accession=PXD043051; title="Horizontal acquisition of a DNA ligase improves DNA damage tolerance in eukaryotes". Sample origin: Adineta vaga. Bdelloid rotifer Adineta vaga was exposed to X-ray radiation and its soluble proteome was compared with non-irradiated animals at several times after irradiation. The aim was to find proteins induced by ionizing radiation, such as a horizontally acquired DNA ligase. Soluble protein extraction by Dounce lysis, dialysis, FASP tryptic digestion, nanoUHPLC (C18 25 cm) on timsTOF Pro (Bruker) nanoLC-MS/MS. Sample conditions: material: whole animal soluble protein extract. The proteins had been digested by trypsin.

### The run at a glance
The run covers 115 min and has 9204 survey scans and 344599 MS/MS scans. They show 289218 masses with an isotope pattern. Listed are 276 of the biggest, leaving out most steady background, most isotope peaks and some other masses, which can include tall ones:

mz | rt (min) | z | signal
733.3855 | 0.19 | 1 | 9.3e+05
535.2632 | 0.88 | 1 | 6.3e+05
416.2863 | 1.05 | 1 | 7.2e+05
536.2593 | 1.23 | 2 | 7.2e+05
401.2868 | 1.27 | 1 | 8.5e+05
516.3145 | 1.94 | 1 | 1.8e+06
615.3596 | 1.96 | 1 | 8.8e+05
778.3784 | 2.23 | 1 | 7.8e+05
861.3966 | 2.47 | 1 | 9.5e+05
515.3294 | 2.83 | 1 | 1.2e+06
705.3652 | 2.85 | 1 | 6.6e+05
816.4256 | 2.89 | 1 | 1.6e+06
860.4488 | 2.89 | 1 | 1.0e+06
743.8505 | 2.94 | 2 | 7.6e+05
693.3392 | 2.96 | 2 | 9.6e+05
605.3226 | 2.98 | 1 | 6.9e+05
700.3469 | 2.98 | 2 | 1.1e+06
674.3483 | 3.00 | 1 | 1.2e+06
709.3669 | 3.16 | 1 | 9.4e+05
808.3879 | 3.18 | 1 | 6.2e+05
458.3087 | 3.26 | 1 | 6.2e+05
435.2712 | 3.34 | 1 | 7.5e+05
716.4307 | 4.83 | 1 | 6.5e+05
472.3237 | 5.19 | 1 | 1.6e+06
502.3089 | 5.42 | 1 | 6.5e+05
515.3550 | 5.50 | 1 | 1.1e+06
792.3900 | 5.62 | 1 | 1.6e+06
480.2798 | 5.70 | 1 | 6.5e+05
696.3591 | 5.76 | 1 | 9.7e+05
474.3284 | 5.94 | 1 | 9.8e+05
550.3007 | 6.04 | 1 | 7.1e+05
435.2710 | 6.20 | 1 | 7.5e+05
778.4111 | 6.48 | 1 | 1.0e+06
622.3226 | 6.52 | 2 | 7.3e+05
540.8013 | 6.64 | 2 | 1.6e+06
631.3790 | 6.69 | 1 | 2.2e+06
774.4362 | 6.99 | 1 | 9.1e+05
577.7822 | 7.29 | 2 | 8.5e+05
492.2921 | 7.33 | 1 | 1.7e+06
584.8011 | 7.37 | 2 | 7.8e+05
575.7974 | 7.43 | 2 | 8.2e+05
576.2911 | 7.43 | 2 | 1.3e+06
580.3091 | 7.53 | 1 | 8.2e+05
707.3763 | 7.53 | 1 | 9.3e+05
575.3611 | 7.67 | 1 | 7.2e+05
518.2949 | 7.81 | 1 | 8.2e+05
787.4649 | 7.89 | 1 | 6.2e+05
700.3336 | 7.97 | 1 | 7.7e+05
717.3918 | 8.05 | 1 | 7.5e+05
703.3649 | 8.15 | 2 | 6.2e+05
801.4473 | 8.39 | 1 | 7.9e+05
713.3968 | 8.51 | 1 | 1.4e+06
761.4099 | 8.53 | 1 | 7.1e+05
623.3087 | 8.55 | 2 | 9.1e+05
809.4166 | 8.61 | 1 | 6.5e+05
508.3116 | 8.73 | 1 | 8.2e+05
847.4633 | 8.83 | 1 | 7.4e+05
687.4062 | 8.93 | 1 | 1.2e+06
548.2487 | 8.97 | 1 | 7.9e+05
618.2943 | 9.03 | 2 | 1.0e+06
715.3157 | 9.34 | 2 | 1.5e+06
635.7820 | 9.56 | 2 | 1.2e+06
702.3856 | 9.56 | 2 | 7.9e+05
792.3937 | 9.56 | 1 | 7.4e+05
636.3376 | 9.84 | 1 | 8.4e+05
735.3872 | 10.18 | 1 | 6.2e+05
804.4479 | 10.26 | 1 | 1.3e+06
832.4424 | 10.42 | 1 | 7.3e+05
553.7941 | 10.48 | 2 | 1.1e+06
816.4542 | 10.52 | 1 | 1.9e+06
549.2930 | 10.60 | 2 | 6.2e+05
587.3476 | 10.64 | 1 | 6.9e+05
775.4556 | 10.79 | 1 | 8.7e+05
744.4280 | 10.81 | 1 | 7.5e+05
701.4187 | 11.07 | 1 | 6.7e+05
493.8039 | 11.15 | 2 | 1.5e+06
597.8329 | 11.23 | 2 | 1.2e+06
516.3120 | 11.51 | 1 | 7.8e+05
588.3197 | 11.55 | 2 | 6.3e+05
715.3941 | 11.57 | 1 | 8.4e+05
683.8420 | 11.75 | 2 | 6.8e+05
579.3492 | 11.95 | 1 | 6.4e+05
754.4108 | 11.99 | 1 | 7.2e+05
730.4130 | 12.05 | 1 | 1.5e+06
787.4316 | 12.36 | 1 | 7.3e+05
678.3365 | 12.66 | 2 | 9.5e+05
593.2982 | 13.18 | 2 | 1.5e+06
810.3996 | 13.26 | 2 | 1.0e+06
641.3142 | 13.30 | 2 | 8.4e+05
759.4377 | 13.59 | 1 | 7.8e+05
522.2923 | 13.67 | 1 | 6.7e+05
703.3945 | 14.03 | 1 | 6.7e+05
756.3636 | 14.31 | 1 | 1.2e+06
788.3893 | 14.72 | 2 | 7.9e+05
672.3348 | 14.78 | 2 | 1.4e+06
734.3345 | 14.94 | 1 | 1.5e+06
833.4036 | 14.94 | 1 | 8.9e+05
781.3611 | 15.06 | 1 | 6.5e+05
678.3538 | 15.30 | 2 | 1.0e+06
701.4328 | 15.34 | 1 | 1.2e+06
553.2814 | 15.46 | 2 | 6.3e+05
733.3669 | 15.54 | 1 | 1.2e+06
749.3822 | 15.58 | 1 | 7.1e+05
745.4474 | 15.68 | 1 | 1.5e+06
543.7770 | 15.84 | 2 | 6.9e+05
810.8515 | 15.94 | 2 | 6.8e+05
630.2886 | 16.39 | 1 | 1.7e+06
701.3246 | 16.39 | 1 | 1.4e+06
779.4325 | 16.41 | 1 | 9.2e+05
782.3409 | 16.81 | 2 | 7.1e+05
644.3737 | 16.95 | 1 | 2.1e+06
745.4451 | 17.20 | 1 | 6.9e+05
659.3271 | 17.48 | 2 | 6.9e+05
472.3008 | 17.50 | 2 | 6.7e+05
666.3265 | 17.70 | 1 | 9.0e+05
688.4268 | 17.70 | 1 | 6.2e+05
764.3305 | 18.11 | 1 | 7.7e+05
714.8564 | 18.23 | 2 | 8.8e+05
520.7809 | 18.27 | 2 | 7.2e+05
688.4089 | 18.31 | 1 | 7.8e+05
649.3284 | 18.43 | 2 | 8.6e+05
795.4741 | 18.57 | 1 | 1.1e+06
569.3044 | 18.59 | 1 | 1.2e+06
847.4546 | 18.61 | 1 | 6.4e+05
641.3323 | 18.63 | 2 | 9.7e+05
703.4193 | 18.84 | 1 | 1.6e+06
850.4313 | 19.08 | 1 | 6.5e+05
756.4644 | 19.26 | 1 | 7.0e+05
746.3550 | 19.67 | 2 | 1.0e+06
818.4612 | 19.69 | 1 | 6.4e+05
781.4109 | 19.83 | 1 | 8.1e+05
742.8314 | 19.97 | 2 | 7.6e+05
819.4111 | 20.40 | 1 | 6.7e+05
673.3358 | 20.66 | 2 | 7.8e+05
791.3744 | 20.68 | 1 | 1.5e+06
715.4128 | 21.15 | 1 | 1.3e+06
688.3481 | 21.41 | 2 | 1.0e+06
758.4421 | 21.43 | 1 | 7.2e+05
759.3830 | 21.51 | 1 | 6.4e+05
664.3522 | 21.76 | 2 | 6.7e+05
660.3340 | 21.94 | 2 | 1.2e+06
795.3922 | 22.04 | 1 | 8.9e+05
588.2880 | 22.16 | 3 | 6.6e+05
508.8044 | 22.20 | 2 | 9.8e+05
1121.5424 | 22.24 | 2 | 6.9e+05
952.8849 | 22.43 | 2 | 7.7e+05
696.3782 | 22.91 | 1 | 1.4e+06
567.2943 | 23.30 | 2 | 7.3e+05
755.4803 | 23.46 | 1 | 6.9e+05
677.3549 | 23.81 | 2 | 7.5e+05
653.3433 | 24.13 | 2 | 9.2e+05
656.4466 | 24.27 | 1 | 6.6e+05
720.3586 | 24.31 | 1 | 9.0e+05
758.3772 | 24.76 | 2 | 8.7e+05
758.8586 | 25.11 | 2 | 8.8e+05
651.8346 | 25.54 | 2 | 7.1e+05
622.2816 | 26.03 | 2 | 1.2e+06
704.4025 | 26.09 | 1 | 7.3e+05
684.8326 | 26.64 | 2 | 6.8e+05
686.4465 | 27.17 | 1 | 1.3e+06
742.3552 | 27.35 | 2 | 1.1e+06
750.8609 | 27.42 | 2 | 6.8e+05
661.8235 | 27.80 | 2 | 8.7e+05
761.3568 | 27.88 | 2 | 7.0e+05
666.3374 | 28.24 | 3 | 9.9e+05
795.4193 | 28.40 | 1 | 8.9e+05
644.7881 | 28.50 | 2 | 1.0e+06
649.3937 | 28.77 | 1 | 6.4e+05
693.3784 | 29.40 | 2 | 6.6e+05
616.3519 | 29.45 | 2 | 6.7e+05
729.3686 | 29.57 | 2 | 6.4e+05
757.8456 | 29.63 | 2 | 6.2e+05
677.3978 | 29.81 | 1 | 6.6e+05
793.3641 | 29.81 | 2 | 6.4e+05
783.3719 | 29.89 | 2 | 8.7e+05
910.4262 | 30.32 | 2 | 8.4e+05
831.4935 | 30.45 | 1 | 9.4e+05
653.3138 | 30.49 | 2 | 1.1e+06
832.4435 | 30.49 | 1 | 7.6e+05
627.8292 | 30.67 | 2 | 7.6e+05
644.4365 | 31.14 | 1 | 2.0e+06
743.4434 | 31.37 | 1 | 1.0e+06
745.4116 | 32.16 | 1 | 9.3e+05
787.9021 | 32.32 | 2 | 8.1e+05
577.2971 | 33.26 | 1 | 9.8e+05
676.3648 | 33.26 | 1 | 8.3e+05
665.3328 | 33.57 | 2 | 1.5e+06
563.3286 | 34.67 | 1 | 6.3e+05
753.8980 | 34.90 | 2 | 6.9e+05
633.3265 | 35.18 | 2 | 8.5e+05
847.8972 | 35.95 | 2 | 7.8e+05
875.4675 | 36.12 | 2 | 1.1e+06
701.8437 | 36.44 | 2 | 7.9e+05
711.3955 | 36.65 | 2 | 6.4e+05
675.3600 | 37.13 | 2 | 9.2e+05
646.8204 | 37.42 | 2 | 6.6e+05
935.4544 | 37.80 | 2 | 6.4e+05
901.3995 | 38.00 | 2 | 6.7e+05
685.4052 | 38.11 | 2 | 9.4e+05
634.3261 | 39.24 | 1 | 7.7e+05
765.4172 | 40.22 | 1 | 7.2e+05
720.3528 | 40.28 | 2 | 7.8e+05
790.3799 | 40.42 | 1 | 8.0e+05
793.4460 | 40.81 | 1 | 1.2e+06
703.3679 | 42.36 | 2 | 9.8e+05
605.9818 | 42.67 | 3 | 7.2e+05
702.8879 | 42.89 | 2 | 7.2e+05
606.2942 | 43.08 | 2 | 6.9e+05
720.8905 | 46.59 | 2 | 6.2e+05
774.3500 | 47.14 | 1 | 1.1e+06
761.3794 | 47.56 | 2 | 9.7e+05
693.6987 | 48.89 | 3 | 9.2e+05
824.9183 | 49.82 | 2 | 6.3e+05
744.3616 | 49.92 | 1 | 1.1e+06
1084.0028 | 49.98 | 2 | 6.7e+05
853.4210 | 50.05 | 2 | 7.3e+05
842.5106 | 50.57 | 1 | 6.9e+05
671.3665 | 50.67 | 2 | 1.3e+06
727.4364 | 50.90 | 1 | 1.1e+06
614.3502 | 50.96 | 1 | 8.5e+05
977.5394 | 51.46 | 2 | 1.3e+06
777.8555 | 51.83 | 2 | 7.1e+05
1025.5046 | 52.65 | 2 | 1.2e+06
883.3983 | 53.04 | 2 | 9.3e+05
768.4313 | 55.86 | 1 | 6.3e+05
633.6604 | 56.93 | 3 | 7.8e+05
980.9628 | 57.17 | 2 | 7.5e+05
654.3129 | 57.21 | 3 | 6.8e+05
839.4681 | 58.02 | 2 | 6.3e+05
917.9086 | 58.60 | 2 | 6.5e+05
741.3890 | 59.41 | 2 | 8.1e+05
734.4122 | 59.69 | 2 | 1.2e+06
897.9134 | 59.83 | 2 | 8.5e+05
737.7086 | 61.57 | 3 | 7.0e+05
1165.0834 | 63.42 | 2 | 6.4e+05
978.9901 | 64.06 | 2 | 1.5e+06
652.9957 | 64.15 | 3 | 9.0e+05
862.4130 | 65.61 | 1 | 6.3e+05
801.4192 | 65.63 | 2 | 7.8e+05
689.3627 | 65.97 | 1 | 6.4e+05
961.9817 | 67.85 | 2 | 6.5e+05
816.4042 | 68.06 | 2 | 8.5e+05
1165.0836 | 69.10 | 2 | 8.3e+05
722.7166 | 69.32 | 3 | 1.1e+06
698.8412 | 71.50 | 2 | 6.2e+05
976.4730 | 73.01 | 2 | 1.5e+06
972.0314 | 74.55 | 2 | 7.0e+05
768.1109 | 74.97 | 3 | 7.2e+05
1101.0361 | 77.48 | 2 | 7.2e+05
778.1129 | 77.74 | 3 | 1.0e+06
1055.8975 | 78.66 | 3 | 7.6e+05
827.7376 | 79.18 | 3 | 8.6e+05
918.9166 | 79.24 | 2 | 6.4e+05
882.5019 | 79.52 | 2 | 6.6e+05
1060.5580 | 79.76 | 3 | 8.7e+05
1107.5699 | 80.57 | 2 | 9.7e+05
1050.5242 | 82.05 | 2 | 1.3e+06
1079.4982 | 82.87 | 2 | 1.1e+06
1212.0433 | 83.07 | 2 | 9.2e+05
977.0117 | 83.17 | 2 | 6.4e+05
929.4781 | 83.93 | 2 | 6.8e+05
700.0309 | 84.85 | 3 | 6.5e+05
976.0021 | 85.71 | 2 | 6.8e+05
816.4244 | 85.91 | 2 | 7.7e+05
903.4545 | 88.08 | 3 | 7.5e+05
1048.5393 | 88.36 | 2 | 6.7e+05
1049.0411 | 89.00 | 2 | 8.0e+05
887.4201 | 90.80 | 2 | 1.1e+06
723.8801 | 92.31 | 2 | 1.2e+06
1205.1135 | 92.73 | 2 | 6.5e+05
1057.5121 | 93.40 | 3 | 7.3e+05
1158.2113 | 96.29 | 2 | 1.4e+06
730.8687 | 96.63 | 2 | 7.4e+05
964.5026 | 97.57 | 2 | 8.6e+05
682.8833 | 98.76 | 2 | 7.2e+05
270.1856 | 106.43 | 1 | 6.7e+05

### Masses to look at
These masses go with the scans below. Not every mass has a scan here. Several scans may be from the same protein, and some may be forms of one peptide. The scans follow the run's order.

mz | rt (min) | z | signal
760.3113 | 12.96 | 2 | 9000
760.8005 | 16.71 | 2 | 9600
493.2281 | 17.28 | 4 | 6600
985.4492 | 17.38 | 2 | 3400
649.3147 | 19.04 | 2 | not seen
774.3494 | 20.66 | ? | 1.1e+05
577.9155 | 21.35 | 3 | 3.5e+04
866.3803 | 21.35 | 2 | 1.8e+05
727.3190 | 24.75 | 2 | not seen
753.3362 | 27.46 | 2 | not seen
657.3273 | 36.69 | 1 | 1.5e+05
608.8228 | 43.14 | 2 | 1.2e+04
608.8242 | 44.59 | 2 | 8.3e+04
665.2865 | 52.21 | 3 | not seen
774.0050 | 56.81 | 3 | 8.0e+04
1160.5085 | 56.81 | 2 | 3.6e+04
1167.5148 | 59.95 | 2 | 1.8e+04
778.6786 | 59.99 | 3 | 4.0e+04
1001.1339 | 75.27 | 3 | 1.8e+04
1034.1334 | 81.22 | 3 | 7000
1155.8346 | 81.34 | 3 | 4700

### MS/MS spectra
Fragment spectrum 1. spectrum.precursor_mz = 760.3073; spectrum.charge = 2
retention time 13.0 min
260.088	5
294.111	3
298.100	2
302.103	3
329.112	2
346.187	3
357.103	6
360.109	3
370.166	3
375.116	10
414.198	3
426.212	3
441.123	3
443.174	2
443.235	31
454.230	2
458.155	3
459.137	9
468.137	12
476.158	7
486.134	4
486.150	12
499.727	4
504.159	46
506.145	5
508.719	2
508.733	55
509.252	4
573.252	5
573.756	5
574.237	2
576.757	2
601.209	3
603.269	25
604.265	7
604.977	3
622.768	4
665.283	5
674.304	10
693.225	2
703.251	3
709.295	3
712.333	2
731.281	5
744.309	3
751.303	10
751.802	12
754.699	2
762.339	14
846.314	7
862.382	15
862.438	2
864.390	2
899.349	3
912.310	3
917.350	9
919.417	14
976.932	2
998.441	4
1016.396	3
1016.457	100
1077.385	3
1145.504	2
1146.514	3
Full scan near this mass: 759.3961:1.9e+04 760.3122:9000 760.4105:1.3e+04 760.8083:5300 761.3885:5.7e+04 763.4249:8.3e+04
Identified fragments:
ion	m/z
y3	346.187
y4	443.235
y5	603.269
y6	674.304
y8	862.382
y9	919.417
y10	1016.457
y10++	508.733
y11	1145.504
y11++	573.252
b3	260.088
b4	375.116
b5	504.159
b6	601.209
b9	846.314
b10	917.350
b11	1077.385
y4-NH3	426.212
y7-NH3	744.309
y10-H2O	998.441
y10-H2O++	499.727
y13-H2O++	665.283
b4-H2O	357.103
b5-H2O	486.150
b10-H2O	899.349
prec-H2O++	751.303
prec-NH3++	751.802
PGTSA internal	414.198
AC(cam)PN internal	443.174
y11++ isotope	573.756
y11 isotope	1146.514
Ranking:
- DGSDEPGTSAC(cam)PNGR [near certain]
From: Glucosidase 2 subunit beta (EDS130_LOCUS15696, A0A814I0T0, Adineta ricciae)

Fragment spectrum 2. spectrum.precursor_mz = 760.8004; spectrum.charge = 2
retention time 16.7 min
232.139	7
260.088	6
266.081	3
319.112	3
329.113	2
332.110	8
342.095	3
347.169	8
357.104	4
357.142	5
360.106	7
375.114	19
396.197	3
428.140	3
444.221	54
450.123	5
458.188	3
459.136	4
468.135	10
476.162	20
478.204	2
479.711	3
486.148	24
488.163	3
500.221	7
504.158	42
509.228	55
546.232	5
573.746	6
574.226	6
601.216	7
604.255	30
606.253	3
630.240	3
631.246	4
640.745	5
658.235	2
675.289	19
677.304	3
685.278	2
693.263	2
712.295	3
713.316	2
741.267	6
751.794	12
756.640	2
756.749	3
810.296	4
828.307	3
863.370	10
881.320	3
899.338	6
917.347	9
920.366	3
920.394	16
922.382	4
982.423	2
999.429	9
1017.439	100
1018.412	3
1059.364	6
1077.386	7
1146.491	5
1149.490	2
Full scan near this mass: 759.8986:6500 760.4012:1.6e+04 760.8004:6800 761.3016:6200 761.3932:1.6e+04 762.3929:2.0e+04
Compared with scan 1, this peptide measures about 0.99 Da heavier. Shared peaks include that scan's b3, b4, b5, b6, b10 and b11. Moved by the same mass: that scan's y3 to 347.169, y4 to 444.221, y5 to 604.255, y6 to 675.289, y8 to 863.370.
Identified fragments:
ion	m/z
y2	232.139
y3	347.169
y4	444.221
y5	604.255
y6	675.289
y8	863.370
y9	920.394
y10	1017.439
y10++	509.228
y11	1146.491
y11++	573.746
b3	260.088
b4	375.114
b5	504.158
b6	601.216
b7	658.235
b10	917.347
b11	1077.386
y10-H2O	999.429
y10-H2O++	500.221
b4-H2O	357.104
b5-H2O	486.148
b8-H2O	741.267
b9-H2O	828.307
b10-H2O	899.338
b11-H2O	1059.364
a5	476.162
a7	630.240
prec-H2O++	751.794
SDE internal	332.110
Ranking:
- DGSDEPGTSAC(cam)PN(deam)GR [near certain]
From: Glucosidase 2 subunit beta (EDS130_LOCUS15696, A0A814I0T0, Adineta ricciae)

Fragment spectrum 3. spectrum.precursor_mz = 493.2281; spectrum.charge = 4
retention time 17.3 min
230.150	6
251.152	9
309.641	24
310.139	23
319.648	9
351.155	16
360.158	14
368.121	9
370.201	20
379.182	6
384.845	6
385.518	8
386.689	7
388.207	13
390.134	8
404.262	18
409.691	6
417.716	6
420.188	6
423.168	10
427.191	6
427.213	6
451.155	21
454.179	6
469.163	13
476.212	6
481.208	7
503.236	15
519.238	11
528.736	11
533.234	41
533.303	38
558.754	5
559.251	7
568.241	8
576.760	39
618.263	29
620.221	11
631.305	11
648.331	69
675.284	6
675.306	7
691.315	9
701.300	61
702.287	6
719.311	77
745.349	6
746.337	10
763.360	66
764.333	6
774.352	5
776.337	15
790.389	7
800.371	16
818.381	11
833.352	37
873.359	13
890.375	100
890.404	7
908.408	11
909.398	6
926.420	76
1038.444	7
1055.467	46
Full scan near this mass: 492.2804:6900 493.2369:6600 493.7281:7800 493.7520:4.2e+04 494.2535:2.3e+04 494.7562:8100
Identified fragments:
ion	m/z
y3	404.262
y4	533.303
y5	648.331
y6	763.360
y7	926.420
y8	1055.467
y9++	576.760
y9+++	384.845
b2	251.152
b3	388.207
b4	503.236
b5	618.263
b6	719.311
b6++	360.158
b7	818.381
b7++	409.691
y5-NH3	631.305
y6-H2O	745.349
y6-NH3	746.337
y7-H2O	908.408
y7-NH3	909.398
y8-NH3	1038.444
y8-H2O++	519.238
y9-NH3++	568.241
b3-H2O	370.201
b6-H2O	701.300
b6-H2O++	351.155
b7-H2O	800.371
a6	691.315
a7	790.389
TK internal	230.150
HDD internal	368.121
PEYDD internal	620.221
Ranking:
- HIHDDTVPEYDDETKR [near certain]
From: Glucosidase 2 subunit beta (EDS130_LOCUS15696, A0A814I0T0, Adineta ricciae)

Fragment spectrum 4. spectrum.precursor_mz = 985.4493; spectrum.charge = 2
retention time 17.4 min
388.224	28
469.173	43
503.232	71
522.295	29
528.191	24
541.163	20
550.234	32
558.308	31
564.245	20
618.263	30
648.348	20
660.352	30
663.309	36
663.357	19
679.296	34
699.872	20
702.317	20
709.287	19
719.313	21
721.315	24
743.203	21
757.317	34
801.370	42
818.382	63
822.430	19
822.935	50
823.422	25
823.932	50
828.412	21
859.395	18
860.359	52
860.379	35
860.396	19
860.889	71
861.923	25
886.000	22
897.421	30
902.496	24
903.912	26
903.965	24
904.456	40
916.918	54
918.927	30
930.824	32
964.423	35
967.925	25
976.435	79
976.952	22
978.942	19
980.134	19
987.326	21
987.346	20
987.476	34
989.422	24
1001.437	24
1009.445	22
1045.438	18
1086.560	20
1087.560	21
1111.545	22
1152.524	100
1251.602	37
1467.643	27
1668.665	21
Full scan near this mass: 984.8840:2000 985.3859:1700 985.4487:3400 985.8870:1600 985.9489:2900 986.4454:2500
Same neutral mass as scan 3, in a different charge state and at about the same time. Shared peaks include scan 3's b4, b5, b6 and b7.
Identified fragments:
ion	m/z
y9	1152.524
y10	1251.602
y12	1467.643
y14++	860.379
y15++	916.918
b4	503.232
b5	618.263
b6	719.313
b7	818.382
b8-H2O	897.421
prec-H2O++	976.435
prec-NH3++	976.952
Ranking:
- HIHDDTVPEYDDETKR [very likely]
From: Glucosidase 2 subunit beta (EDS130_LOCUS15696, A0A814I0T0, Adineta ricciae)

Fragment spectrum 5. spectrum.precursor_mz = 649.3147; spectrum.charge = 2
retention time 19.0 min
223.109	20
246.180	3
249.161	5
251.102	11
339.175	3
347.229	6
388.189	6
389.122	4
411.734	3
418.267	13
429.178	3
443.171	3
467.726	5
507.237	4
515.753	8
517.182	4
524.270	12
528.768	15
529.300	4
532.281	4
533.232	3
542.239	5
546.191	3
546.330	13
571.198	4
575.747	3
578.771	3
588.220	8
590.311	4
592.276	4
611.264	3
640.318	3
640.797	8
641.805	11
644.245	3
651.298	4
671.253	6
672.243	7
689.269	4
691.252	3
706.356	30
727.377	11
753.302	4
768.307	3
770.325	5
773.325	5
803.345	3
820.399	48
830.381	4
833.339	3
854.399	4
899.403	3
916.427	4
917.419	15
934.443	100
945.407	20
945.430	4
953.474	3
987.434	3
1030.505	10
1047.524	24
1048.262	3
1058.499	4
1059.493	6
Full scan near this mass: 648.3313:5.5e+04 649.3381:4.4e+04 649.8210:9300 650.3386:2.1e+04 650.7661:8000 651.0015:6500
Identified fragments:
ion	m/z
y2	246.180
y3	347.229
y4	418.267
y5	546.330
y6	706.356
y7	820.399
y8	934.443
y8++	467.726
y9	1047.524
y9++	524.270
b2	251.102
b5	592.276
y5-NH3	529.300
y8-H2O	916.427
y8-NH3	917.419
y9-NH3	1030.505
y9-NH3++	515.753
a2	223.109
prec-H2O++	640.318
prec-NH3++	640.797
NNC(cam) internal	389.122
NNC(cam)Q internal	517.182
Ranking:
- SYINNC(cam)QATVK [near certain]
From: Uncharacterized protein (OKA104_LOCUS24628, A0A813ZRW1, Adineta steineri)

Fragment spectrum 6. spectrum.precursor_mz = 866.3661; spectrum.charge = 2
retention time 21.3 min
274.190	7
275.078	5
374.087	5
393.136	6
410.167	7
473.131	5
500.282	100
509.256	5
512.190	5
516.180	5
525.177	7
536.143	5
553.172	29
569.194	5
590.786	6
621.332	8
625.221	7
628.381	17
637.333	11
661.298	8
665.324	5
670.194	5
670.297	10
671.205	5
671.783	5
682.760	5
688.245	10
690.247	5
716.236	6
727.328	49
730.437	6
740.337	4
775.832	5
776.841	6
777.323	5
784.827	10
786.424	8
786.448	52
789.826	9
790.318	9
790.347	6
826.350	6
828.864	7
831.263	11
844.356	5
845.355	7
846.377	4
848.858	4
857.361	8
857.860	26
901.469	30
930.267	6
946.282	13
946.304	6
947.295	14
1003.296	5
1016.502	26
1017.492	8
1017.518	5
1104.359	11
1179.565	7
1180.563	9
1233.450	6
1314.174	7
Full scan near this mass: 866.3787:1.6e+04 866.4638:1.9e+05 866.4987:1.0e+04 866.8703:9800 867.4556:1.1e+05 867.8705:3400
Identified fragments:
ion	m/z
y2	274.190
y4	500.282
y5	628.381
y7	786.448
y8	901.469
y9	1016.502
y10	1179.565
y11++	670.297
y12++	727.328
y13++	784.827
b3	393.136
b4	553.172
b5	716.236
b6	831.263
b7	946.282
b8	1003.296
b9	1104.359
y11-H2O++	661.298
y13-H2O++	775.832
b4-NH3	536.143
a4	525.177
a5	688.245
prec-H2O++	857.361
prec-NH3++	857.860
y10 isotope	1180.563
Ranking:
- YDNC(cam)YDDGTKPEVR [near certain]
From: a variant or close relative of Alpha-galactosidase (EDS130_LOCUS15876, A0A814I9X3, Adineta ricciae)

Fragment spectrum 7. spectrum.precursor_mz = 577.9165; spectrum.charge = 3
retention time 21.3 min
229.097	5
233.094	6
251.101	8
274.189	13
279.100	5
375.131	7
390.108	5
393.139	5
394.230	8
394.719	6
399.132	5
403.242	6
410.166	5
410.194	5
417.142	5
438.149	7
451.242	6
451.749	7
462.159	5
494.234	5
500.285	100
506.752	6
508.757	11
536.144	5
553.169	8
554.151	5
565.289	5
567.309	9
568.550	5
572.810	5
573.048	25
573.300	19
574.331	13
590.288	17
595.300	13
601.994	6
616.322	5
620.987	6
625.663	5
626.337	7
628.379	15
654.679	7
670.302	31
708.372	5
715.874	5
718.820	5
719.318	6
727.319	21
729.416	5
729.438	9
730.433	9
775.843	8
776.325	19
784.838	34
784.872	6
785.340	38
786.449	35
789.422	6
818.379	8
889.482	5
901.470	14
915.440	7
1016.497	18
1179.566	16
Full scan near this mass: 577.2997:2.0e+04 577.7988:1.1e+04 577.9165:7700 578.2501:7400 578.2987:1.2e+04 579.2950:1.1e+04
The same neutral mass as scan 6, in a different charge state and at about the same time. Recurring here: scan 6's y5, y7, y8, y9, y10, y11++, y12++ and y13++.
Identified fragments:
ion	m/z
y2	274.189
y4	500.285
y5	628.379
y6	729.416
y7	786.449
y8	901.470
y8++	451.242
y9	1016.497
y9++	508.757
y10	1179.566
y10++	590.288
y11++	670.302
y12++	727.319
y13++	784.838
b2	279.100
b3	393.139
b4	553.169
y12-NH3++	718.820
y13-H2O++	775.843
y13-NH3++	776.325
b3-H2O	375.131
b4-NH3	536.144
a2	251.101
DNC(cam) internal	390.108
y12-NH3++ isotope	719.318
y13++ isotope	785.340
Ranking:
- YDNC(cam)YDDGTKPEVR [near certain]
From: a variant or close relative of Alpha-galactosidase (EDS130_LOCUS15876, A0A814I9X3, Adineta ricciae)

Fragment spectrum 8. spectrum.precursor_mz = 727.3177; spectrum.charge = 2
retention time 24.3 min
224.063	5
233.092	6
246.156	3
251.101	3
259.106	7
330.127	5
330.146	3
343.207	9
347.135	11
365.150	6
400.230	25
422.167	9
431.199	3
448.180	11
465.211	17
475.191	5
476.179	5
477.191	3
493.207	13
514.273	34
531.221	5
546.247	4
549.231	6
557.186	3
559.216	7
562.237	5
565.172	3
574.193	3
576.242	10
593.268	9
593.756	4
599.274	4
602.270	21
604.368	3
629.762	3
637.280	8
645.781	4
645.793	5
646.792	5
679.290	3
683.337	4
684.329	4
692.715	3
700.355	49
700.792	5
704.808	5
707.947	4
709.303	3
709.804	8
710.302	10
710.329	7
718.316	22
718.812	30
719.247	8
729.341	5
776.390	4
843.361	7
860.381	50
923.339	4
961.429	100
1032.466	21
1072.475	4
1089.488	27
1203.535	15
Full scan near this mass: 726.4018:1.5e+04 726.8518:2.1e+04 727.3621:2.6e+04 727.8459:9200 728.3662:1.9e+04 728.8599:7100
Identified fragments:
ion	m/z
y2	246.156
y3	343.207
y4	400.230
y5	514.273
y6	700.355
y7	860.381
y8	961.429
y9	1032.466
y10	1089.488
y11	1203.535
y11++	602.270
y12++	645.781
b2	251.101
b3	365.150
b4	422.167
b5	493.207
y7-NH3	843.361
y10-NH3	1072.475
y11-H2O++	593.268
y11-NH3++	593.756
y12-NH3++	637.280
b2-H2O	233.092
b3-H2O	347.135
b5-H2O	475.191
b5-NH3	476.179
b6-H2O	576.242
b8-NH3	923.339
a5	465.211
prec-H2O++	718.316
prec-NH3++	718.812
Ranking:
- YSNGATC(cam)WNGPAR [near certain]
From: Glucosidase 2 subunit beta (EDS130_LOCUS15696, A0A814I0T0, Adineta ricciae)

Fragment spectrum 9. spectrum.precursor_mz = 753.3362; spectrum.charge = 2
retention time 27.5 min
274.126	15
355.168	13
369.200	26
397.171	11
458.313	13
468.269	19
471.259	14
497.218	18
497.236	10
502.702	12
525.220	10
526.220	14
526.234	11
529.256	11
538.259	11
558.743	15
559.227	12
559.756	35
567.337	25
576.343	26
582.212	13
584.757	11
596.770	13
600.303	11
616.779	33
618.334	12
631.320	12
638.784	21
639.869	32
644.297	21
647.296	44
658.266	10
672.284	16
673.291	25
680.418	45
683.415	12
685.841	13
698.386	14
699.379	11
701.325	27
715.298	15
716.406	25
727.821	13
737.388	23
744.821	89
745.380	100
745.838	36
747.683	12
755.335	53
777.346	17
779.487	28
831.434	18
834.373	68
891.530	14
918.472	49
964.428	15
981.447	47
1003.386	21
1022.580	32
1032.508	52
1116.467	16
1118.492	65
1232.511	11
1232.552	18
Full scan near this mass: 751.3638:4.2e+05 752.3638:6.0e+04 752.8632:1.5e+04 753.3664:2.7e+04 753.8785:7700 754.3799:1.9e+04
Identified fragments:
ion	m/z
y6	777.346
y7	834.373
y8	981.447
y9	1118.492
y9++	559.756
y10	1232.552
y10++	616.779
b4	525.220
b5	672.284
b8	1003.386
b9	1116.467
b9++	558.743
y5-NH3	600.303
y8-NH3	964.428
a5	644.297
prec-NH3++	744.821
Ranking:
- SWNHFGC(cam)NINEK [near certain]
From: Alpha-galactosidase (EDS130_LOCUS15876, A0A814I9X3, Adineta ricciae)

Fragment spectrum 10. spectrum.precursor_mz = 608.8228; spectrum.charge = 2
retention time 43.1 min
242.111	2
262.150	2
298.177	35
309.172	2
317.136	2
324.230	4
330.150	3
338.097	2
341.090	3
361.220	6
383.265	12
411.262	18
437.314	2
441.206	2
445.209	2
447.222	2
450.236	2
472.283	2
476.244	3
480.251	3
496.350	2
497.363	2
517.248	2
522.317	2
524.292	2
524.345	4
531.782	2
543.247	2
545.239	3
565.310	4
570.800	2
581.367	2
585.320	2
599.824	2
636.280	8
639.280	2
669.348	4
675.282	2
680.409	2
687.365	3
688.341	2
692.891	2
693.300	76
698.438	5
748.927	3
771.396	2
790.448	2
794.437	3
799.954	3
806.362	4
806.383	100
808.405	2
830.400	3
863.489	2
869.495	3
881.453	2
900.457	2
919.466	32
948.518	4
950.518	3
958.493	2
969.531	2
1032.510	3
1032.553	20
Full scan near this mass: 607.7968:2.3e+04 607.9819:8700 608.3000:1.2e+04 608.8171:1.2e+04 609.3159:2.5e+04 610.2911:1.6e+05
Identified fragments:
ion	m/z
y4	476.244
y5	636.280
y6	693.300
y7	806.362
y8	919.466
y9	1032.553
y10++	565.310
b3	298.177
b4	411.262
b5	524.345
b6	581.367
y6-H2O	675.282
a4	383.265
a5	496.350
prec-H2O++	599.824
PLL internal	324.230
PLLI internal	437.314
Ranking:
- SPLLIGC(cam)DVN(deam)K [very likely]
From: a variant or close relative of Alpha-galactosidase (EDS130_LOCUS15876, A0A814I9X3, Adineta ricciae)

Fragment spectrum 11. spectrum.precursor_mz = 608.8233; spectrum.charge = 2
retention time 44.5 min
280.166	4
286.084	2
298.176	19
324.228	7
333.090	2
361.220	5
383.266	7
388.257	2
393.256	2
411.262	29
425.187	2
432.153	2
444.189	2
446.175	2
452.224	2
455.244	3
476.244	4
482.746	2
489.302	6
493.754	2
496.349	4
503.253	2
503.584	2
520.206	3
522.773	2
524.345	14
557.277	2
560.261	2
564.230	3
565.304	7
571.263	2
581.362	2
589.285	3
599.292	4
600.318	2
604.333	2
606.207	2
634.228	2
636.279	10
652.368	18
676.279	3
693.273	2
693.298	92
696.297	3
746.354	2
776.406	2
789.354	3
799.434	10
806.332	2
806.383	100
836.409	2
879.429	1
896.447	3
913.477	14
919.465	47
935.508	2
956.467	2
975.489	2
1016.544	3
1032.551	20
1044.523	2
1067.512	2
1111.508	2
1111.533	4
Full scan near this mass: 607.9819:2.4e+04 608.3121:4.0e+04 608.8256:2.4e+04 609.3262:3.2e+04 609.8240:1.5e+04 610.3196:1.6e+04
The same precursor as scan 10. The peaks in common include scan 10's b5, b6, y4, y5, y6, y8, y9 and y10++.
Identified fragments:
ion	m/z
y4	476.244
y5	636.279
y6	693.298
y7	806.383
y8	919.465
y9	1032.551
y10++	565.304
b3	298.176
b4	411.262
b5	524.345
b6	581.362
y6-NH3	676.279
y7-NH3	789.354
b3-H2O	280.166
b4-H2O	393.256
a4	383.266
prec-NH3++	600.318
GC(cam)D internal	333.090
IGC(cam)D internal	446.175
Ranking:
- SPLLIGC(cam)DVN(deam)K [very likely]
From: a variant or close relative of Alpha-galactosidase (EDS130_LOCUS15876, A0A814I9X3, Adineta ricciae)

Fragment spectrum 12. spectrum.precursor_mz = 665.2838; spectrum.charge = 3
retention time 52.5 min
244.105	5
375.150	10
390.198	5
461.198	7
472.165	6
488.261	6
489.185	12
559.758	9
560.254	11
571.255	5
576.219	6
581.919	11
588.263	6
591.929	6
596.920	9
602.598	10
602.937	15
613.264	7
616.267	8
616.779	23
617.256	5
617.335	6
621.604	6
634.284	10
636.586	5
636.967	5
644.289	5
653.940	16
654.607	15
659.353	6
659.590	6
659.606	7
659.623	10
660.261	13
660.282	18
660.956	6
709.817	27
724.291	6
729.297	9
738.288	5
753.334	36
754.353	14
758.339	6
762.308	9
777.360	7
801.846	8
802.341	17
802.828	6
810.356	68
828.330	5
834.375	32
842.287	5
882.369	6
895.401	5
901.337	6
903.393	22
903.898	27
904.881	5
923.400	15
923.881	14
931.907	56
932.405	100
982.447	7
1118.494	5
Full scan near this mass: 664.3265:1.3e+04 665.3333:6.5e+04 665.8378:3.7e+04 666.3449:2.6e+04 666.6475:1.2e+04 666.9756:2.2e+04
Against scan 9, the neutral mass is about 488.17 Da heavier. Recurring here: scan 9's y6, y7, y9, y9++ and y10++. Moved by the same mass, divided by the ion's charge: scan 9's b9++ to 802.828 (b13++ here).
Identified fragments:
ion	m/z
y3	390.198
y5	617.335
y6	777.360
y7	834.375
y9	1118.494
y9++	559.758
y10++	616.779
y11++	709.817
y12++	753.334
y13++	810.356
y14++	903.393
y14+++	602.598
y15++	931.907
y15+++	621.604
b3	375.150
b4	489.185
b5	576.219
b6	762.308
b13++	802.828
y13-NH3++	801.846
y15-NH3++	923.400
b4-NH3	472.165
a4	461.198
prec-NH3+++	659.606
y9++ isotope	560.254
y14+++ isotope	602.937
y14++ isotope	903.898
y15++ isotope	932.405
Ranking:
- MGWNSWNHFGC(cam)NINEK [near certain]
From: Alpha-galactosidase (EDS130_LOCUS15876, A0A814I9X3, Adineta ricciae)

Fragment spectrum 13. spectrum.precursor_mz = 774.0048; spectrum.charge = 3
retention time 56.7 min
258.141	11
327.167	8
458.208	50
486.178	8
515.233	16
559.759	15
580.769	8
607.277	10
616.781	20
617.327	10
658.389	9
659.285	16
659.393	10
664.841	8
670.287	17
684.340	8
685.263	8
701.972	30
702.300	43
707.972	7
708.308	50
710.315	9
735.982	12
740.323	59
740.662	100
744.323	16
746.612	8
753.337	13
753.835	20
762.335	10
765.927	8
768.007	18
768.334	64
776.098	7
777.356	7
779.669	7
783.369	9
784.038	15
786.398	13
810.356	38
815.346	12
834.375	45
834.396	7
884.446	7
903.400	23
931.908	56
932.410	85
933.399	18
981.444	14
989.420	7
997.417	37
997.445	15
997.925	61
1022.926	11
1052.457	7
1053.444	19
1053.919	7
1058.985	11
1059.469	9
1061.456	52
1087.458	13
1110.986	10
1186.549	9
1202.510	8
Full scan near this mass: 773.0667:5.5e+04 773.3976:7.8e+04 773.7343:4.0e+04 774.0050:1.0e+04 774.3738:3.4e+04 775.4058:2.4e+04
Relative to scan 12, this peptide measures about 326.16 Da heavier. Shared peaks include scan 12's y6, y7, y9++, y10++, y12++, y13++, y14++ and y15++. Moved by the same mass: that scan's b4 to 815.346 (b7 here).
Identified fragments:
ion	m/z
y5	617.327
y6	777.356
y7	834.375
y8	981.444
y9++	559.759
y10++	616.781
y12++	753.337
y13++	810.356
y14++	903.400
y15++	931.908
y16++	997.417
y17++	1061.456
y17+++	707.972
y18+++	740.323
b3	327.167
b4	458.208
b5	515.233
b7	815.346
b10	1202.510
b11++	670.287
b17++	1022.926
b18++	1087.458
y2-H2O	258.141
y12-H2O++	744.323
y17-H2O++	1052.457
prec-H2O+++	768.007
prec-NH3+++	768.334
y18+++ isotope	740.662
y12++ isotope	753.835
y15++ isotope	932.410
y16++ isotope	997.925
Ranking:
- TPQMGWNSWNHFGC(cam)NINEK [near certain]
From: Alpha-galactosidase (EDS130_LOCUS15876, A0A814I9X3, Adineta ricciae)

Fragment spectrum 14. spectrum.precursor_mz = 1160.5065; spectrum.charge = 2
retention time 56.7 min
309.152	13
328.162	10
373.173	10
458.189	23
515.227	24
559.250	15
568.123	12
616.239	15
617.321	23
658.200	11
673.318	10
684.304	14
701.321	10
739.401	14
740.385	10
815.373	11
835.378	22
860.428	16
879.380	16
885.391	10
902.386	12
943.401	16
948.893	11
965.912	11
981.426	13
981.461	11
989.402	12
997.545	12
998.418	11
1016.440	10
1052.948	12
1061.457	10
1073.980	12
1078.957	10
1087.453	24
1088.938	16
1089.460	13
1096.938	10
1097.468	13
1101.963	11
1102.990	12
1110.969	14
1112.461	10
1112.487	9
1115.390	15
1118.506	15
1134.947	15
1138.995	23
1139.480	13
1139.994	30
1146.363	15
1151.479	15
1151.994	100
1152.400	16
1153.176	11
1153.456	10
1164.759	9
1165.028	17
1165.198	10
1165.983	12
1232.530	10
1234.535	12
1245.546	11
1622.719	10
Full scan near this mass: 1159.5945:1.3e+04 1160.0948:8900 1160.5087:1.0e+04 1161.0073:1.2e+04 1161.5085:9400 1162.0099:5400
Same neutral mass as scan 13, in a different charge state and at about the same time. The peaks in common include scan 13's b5, b18++, y5, y8 and y17++.
Identified fragments:
ion	m/z
y5	617.321
y8	981.461
y9	1118.506
y10	1232.530
y17++	1061.457
b5	515.227
b6	701.321
b8	902.386
b16++	965.912
b18++	1087.453
y3-NH3	373.173
y17-NH3++	1052.948
b3-H2O	309.152
b18-NH3++	1078.957
a6	673.318
prec-NH3++	1151.994
Ranking:
- TPQMGWNSWNHFGC(cam)NINEK [near certain]
From: Alpha-galactosidase (EDS130_LOCUS15876, A0A814I9X3, Adineta ricciae)

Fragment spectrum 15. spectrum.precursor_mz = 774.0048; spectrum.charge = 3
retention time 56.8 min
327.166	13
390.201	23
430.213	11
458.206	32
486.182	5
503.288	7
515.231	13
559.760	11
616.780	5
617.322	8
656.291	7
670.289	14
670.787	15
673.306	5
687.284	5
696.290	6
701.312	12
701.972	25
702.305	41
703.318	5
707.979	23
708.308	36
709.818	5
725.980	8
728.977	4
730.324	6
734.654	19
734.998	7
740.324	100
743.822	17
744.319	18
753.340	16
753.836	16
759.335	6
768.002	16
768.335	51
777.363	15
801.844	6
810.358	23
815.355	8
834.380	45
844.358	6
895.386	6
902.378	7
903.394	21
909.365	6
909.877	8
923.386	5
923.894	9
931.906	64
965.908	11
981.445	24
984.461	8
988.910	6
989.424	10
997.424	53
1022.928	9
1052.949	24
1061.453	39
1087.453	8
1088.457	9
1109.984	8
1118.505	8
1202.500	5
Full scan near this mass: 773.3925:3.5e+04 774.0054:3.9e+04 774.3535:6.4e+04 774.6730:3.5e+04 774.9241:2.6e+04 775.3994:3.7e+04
Same precursor as scan 13 and at about the same time. Shared peaks include scan 13's y10++, y12++, y13++, y14++, y15++, y16++, y17++ and y18+++.
Identified fragments:
ion	m/z
y3	390.201
y4	503.288
y5	617.322
y6	777.363
y7	834.380
y8	981.445
y9	1118.505
y9++	559.760
y10++	616.780
y11++	709.818
y12++	753.340
y13++	810.358
y14++	903.394
y15++	931.906
y16++	997.424
y17++	1061.453
y18++	1109.984
y18+++	740.324
b3	327.166
b4	458.206
b5	515.231
b6	701.312
b7	815.355
b8	902.378
b9	1088.457
b10	1202.500
b11++	670.289
b12++	743.822
b15++	909.365
b16++	965.908
b17++	1022.928
b18++	1087.453
y6-H2O	759.335
y12-H2O++	744.319
y13-NH3++	801.844
y15-NH3++	923.386
y16-NH3++	988.910
y17-NH3++	1052.949
a4	430.213
prec-H2O+++	768.002
prec-NH3+++	768.335
b11++ isotope	670.787
y12++ isotope	753.836
y15-NH3++ isotope	923.894
Ranking:
- TPQMGWNSWNHFGC(cam)NINEK [near certain]
From: Alpha-galactosidase (EDS130_LOCUS15876, A0A814I9X3, Adineta ricciae)

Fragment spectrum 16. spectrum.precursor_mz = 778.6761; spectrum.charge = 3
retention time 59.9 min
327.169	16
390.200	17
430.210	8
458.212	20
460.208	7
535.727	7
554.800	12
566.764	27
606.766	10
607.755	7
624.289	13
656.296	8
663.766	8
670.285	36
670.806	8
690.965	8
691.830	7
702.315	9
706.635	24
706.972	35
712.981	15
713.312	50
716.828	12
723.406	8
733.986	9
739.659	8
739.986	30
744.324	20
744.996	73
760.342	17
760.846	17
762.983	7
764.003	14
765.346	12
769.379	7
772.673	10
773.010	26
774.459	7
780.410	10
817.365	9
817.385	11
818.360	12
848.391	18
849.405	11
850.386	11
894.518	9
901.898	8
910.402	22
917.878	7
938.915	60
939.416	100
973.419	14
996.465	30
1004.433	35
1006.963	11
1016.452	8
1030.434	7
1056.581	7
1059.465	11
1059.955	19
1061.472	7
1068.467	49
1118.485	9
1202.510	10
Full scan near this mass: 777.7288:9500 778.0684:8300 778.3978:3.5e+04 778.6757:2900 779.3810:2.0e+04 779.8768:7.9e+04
Compared with scan 13, this peptide measures about 14.01 Da heavier. The peaks in common include scan 13's b3, b4, b10 and b11++. Shifted by that mass, divided by the ion's charge: that scan's y7 to 848.391, y9++ to 566.764, y12++ to 760.342, y13++ to 817.365, y14++ to 910.402.
Identified fragments:
ion	m/z
y3	390.200
y7	848.391
y9++	566.764
y11++	716.828
y12++	760.342
y13++	817.365
y14++	910.402
y15++	938.915
y16++	1004.433
y17++	1068.467
y18+++	744.996
b3	327.169
b4	458.212
b10	1202.510
b11++	670.285
y14-NH3++	901.898
y17-H2O++	1059.465
y17-NH3++	1059.955
a4	430.210
prec-H2O+++	772.673
prec-NH3+++	773.010
y12++ isotope	760.846
y15++ isotope	939.416
Ranking:
- TPQMGWNSWNHFGC(pam)NINEK [likely]
From: Alpha-galactosidase (EDS130_LOCUS15876, A0A814I9X3, Adineta ricciae), if the peptide is right

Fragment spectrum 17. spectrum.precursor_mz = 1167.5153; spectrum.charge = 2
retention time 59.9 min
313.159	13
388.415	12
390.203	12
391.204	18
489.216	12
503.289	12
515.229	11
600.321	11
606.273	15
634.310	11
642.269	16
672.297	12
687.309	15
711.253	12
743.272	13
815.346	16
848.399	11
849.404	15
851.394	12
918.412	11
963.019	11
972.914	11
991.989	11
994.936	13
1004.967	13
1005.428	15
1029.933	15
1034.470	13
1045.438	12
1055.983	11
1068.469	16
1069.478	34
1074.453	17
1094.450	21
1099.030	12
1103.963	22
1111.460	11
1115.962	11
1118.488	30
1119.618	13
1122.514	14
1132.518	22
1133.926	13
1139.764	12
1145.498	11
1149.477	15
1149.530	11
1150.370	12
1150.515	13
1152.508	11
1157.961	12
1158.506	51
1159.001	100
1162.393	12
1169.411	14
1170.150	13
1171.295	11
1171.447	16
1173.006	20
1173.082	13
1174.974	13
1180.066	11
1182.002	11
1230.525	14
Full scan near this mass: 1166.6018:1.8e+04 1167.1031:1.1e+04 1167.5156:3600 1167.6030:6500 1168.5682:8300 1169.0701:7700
Compared with scan 14, this peptide measures about 14.02 Da heavier. Shared peaks include that scan's b5. Moved by the same mass, divided by the ion's charge: that scan's b16++ to 972.914, b18++ to 1094.450, y9 to 1132.518, y17++ to 1068.469.
Identified fragments:
ion	m/z
y3	390.203
y4	503.289
y7	848.399
y9	1132.518
y17++	1068.469
b5	515.229
b7	815.346
b16++	972.914
b17++	1029.933
b18++	1094.450
prec-H2O++	1158.506
prec-NH3++	1159.001
Ranking:
- TPQMGWNSWNHFGC(pam)NINEK [likely]
From: Alpha-galactosidase (EDS130_LOCUS15876, A0A814I9X3, Adineta ricciae), if the peptide is right

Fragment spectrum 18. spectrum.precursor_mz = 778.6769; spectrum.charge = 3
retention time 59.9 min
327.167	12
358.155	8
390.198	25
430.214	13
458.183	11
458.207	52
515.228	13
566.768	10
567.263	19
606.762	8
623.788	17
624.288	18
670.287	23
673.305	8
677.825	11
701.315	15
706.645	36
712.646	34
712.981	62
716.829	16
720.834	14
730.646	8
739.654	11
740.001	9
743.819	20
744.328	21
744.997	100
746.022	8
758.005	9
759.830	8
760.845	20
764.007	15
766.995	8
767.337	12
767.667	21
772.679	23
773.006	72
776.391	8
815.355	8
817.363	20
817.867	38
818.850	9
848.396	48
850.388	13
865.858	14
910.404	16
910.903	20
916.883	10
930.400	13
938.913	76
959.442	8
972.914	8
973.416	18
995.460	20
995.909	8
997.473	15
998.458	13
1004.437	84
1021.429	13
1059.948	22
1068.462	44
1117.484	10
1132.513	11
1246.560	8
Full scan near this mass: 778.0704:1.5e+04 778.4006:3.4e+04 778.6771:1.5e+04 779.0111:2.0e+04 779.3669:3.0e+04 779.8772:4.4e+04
Against scan 14, this peptide measures about 14.01 Da heavier. Shared peaks include that scan's b5 and b6. Shifted by that mass, divided by the ion's charge: that scan's b16++ to 972.914, y8 to 995.460, y9 to 1132.513, y10 to 1246.560, y17++ to 1068.462.
Identified fragments:
ion	m/z
y3	390.198
y7	848.396
y8	995.460
y9	1132.513
y9++	566.768
y10	1246.560
y10++	623.788
y11++	716.829
y13++	817.363
y14++	910.404
y15++	938.913
y16++	1004.437
y17++	1068.462
y17+++	712.646
y18+++	744.997
b3	327.167
b4	458.207
b5	515.228
b6	701.315
b7	815.355
b11++	670.287
b12++	743.819
b16++	972.914
y15-NH3++	930.400
y16-NH3++	995.909
y17-NH3++	1059.948
b17-NH3++	1021.429
a4	430.214
prec-H2O+++	772.679
prec-NH3+++	773.006
y10++ isotope	624.288
y17+++ isotope	712.981
y13++ isotope	817.867
y14++ isotope	910.903
b16++ isotope	973.416
Ranking:
- TPQMGWNSWNHFGC(pam)NINEK [likely]
From: Alpha-galactosidase (EDS130_LOCUS15876, A0A814I9X3, Adineta ricciae), if the peptide is right

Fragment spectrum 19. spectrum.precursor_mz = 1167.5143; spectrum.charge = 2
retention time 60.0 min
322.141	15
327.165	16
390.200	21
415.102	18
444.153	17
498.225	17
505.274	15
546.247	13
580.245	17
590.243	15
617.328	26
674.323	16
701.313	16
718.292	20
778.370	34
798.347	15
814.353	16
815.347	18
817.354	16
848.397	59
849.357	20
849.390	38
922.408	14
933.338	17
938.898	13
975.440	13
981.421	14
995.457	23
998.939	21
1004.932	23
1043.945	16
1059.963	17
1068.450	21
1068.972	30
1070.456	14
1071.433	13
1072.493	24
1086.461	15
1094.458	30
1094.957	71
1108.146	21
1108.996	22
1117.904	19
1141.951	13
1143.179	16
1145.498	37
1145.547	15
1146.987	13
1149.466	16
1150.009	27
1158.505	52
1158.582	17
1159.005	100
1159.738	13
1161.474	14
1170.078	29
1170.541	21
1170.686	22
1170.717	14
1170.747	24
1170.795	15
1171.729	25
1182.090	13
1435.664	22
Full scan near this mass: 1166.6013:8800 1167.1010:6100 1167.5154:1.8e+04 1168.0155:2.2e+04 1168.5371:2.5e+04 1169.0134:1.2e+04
Against scan 14, the neutral mass is about 14.02 Da heavier. The peaks in common include scan 14's b6 and y5. Shifted by that mass, divided by the ion's charge: that scan's b18++ to 1094.458, y8 to 995.457, y17++ to 1068.450.
Identified fragments:
ion	m/z
y3	390.200
y5	617.328
y7	848.397
y8	995.457
y13++	817.354
y15++	938.898
y17++	1068.450
b3	327.165
b6	701.313
b7	815.347
b18++	1094.458
y17-NH3++	1059.963
b9-H2O	1070.456
b9-NH3	1071.433
prec-H2O++	1158.505
prec-NH3++	1159.005
b18++ isotope	1094.957
Ranking:
- TPQMGWNSWNHFGC(pam)NINEK [likely]
From: Alpha-galactosidase (EDS130_LOCUS15876, A0A814I9X3, Adineta ricciae), if the peptide is right

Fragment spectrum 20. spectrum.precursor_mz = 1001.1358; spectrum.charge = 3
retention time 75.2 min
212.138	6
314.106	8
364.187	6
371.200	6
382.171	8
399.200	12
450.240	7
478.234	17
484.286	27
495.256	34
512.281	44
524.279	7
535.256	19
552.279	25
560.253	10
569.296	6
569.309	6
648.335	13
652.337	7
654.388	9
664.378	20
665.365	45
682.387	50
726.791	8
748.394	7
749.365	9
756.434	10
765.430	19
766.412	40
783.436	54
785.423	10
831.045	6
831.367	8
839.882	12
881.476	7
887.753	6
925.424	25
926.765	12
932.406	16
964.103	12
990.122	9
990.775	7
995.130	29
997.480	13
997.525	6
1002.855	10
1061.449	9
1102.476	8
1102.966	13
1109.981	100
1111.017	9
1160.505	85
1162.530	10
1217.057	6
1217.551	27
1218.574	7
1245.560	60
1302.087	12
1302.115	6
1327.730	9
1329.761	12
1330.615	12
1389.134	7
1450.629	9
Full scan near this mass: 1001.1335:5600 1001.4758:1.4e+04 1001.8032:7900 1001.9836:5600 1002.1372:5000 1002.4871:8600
Identified fragments:
ion	m/z
y17++	1061.449
y18++	1109.981
y19++	1160.505
y20++	1217.057
y21++	1245.560
y22++	1302.087
y23++	1330.615
y24+++	925.424
b4	399.200
b5	512.281
b6	569.309
b7	682.387
b8	783.436
b4-NH3	382.171
b5-NH3	495.256
b6-NH3	552.279
b7-H2O	664.378
b7-NH3	665.365
b8-H2O	765.430
b8-NH3	766.412
a5	484.286
prec-H2O+++	995.130
Ranking:
- LNNGLGLTPQMGWNSWNHFGC(cam)NINEK [very likely]
From: Alpha-galactosidase (EDS130_LOCUS15876, A0A814I9X3, Adineta ricciae)

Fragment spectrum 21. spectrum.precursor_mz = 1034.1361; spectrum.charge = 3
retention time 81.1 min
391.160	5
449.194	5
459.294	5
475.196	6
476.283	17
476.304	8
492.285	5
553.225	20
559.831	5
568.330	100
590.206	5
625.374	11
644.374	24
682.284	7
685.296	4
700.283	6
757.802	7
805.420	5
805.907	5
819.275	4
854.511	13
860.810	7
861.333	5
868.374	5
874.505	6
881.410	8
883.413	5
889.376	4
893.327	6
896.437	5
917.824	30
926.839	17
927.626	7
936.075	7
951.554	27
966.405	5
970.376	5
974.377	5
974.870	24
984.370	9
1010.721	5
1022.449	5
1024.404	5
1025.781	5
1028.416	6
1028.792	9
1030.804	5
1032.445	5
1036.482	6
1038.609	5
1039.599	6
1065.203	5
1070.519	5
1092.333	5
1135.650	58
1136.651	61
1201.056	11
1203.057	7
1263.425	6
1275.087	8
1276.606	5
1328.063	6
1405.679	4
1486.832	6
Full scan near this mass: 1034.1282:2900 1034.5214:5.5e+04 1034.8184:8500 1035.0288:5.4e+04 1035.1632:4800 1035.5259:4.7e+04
Identified fragments:
ion	m/z
y4	476.283
y6	644.374
y8	854.511
y9	951.554
y10	1038.609
y11	1135.650
y11++	568.330
y15++	805.420
y21++	1201.056
b5	553.225
b6	700.283
b10	1263.425
b6-H2O	682.284
LC(cam)NS internal	475.196
PSPPL internal	492.285
y11 isotope	1136.651
Ranking:
- SSSYQFC(cam)C(cam)NEN(deam)LC(cam)NSLPSPPLPALTSR [toss-up]
- SSSYQFC(cam)C(cam)N(deam)ENLC(cam)NSLPSPPLPALTSR [long shot]
- SSSYQFC(cam)C(cam)NENLC(cam)N(deam)SLPSPPLPALTSR [long shot]
Same sequence; the site is what is uncertain.
From: Uncharacterized protein (OKA104_LOCUS24628, A0A813ZRW1, Adineta steineri)

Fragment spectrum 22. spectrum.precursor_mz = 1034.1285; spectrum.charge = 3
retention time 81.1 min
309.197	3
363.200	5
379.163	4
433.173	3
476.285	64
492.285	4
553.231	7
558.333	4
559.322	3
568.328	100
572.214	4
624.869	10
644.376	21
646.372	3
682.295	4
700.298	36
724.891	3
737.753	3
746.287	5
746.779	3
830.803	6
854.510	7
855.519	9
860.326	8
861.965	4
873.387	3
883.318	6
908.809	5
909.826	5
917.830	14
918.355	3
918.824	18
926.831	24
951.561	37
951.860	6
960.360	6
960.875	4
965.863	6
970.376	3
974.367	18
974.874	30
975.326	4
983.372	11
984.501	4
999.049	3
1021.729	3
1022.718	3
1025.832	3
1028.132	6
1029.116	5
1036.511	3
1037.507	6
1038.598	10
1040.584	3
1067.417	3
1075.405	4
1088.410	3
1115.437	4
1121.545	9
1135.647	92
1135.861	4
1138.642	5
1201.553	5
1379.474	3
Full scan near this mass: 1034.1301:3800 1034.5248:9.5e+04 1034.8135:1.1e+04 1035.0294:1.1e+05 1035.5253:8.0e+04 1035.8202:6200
Identified fragments:
ion	m/z
y3	363.200
y4	476.285
y6	644.376
y8	854.510
y9	951.561
y10	1038.598
y11	1135.647
y11++	568.328
y12++	624.869
y16++	861.965
b5	553.231
b6	700.298
b7	860.326
y11-H2O++	559.322
prec-H2O+++	1028.132
SYQ internal	379.163
PSPPL internal	492.285
Ranking:
- SSSYQFC(cam)C(cam)NEN(deam)LC(cam)NSLPSPPLPALTSR [toss-up]
- SSSYQFC(cam)C(cam)N(deam)ENLC(cam)NSLPSPPLPALTSR [toss-up]
Same sequence; the site is what is uncertain.
From: Uncharacterized protein (OKA104_LOCUS24628, A0A813ZRW1, Adineta steineri)

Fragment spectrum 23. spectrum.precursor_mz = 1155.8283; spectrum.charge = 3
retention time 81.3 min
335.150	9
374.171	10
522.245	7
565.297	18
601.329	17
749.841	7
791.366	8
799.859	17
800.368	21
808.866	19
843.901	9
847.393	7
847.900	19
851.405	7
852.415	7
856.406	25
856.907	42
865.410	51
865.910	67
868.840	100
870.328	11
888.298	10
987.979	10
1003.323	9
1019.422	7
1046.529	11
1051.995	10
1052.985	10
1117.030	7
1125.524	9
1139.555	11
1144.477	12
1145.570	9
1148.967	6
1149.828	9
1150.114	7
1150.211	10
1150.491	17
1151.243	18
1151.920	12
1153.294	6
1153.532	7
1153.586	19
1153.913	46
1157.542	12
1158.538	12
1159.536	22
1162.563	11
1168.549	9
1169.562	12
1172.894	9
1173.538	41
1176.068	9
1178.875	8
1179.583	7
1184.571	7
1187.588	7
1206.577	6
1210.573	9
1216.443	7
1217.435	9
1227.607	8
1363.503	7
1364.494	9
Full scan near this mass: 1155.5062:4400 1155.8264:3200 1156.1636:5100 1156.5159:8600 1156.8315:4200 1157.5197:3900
Identified fragments:
ion	m/z
y2	335.150
y6	888.298
y7	1003.323
y9	1216.443
y10	1363.503
y13++	868.840
y16++	1019.422
y19++	1148.967
b5	565.297
b10	1169.562
b15++	808.866
b16++	865.410
b19++	1051.995
b20++	1125.524
b14-NH3++	749.841
b15-H2O++	799.859
b16-H2O++	856.406
b16-NH3++	856.907
b20-NH3++	1117.030
prec-H2O+++	1149.828
PFE internal	374.171
b15-H2O++ isotope	800.368
b16++ isotope	865.910
Ranking:
- YVSSKPFSC(cam)LDGSSTIPFEFVNDDYC(cam)DC(cam)R [very likely]
From: Glucosidase 2 subunit beta (EDS130_LOCUS15696, A0A814I0T0, Adineta ricciae)

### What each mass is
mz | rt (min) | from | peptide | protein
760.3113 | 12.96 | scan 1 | DGSDEPGTSAC(cam)PNGR | Glucosidase 2 subunit beta (A0A814I0T0)
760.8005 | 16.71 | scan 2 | DGSDEPGTSAC(cam)PN(deam)GR | Glucosidase 2 subunit beta (A0A814I0T0)
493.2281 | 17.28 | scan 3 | HIHDDTVPEYDDETKR | Glucosidase 2 subunit beta (A0A814I0T0)
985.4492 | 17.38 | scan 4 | HIHDDTVPEYDDETKR | Glucosidase 2 subunit beta (A0A814I0T0)
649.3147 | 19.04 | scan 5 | SYINNC(cam)QATVK | Uncharacterized protein (A0A813ZRW1)
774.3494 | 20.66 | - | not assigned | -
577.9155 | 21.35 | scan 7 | YDNC(cam)YDDGTKPEVR | a variant or close relative of Alpha-galactosidase (A0A814I9X3)
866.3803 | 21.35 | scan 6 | YDNC(cam)YDDGTKPEVR | a variant or close relative of Alpha-galactosidase (A0A814I9X3)
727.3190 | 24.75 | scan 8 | YSNGATC(cam)WNGPAR | Glucosidase 2 subunit beta (A0A814I0T0)
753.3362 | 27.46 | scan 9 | SWNHFGC(cam)NINEK | Alpha-galactosidase (A0A814I9X3)
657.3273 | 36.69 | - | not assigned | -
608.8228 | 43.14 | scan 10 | SPLLIGC(cam)DVN(deam)K | a variant or close relative of Alpha-galactosidase (A0A814I9X3)
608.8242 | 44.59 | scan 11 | SPLLIGC(cam)DVN(deam)K | a variant or close relative of Alpha-galactosidase (A0A814I9X3)
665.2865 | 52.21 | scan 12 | MGWNSWNHFGC(cam)NINEK | Alpha-galactosidase (A0A814I9X3)
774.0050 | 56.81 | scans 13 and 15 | TPQMGWNSWNHFGC(cam)NINEK | Alpha-galactosidase (A0A814I9X3)
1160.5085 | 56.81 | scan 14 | TPQMGWNSWNHFGC(cam)NINEK | Alpha-galactosidase (A0A814I9X3)
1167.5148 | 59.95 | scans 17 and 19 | TPQMGWNSWNHFGC(pam)NINEK (uncertain) | Alpha-galactosidase (A0A814I9X3), if the peptide is right
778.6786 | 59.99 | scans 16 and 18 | TPQMGWNSWNHFGC(pam)NINEK (uncertain) | Alpha-galactosidase (A0A814I9X3), if the peptide is right
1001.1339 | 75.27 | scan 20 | LNNGLGLTPQMGWNSWNHFGC(cam)NINEK | Alpha-galactosidase (A0A814I9X3)
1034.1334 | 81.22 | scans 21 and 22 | SSSYQFC(cam)C(cam)NEN(deam)LC(cam)NSLPSPPLPALTSR (site uncertain) | Uncharacterized protein (A0A813ZRW1)
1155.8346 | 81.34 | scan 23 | YVSSKPFSC(cam)LDGSSTIPFEFVNDDYC(cam)DC(cam)R | Glucosidase 2 subunit beta (A0A814I0T0)

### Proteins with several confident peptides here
- Scans 1, 2, 3, 4, 8 and 23: 4 peptides of Glucosidase 2 subunit beta (EDS130_LOCUS15696, A0A814I0T0, Adineta ricciae). These scans cover residues 40-83, 357-372 and 472-484 of its 535 residues.
- Scans 5, 21 and 22: 2 peptides of Uncharacterized protein (OKA104_LOCUS24628, A0A813ZRW1, Adineta steineri). These scans cover residues 79-105 and 148-158 of its 376 residues.
- Scans 6, 7, 9, 10, 11, 12, 13, 14, 15 and 20: 6 peptides of Alpha-galactosidase (EDS130_LOCUS15876, A0A814I9X3, Adineta ricciae) or of its close relatives. Scans 16, 17, 18 and 19 may belong here too.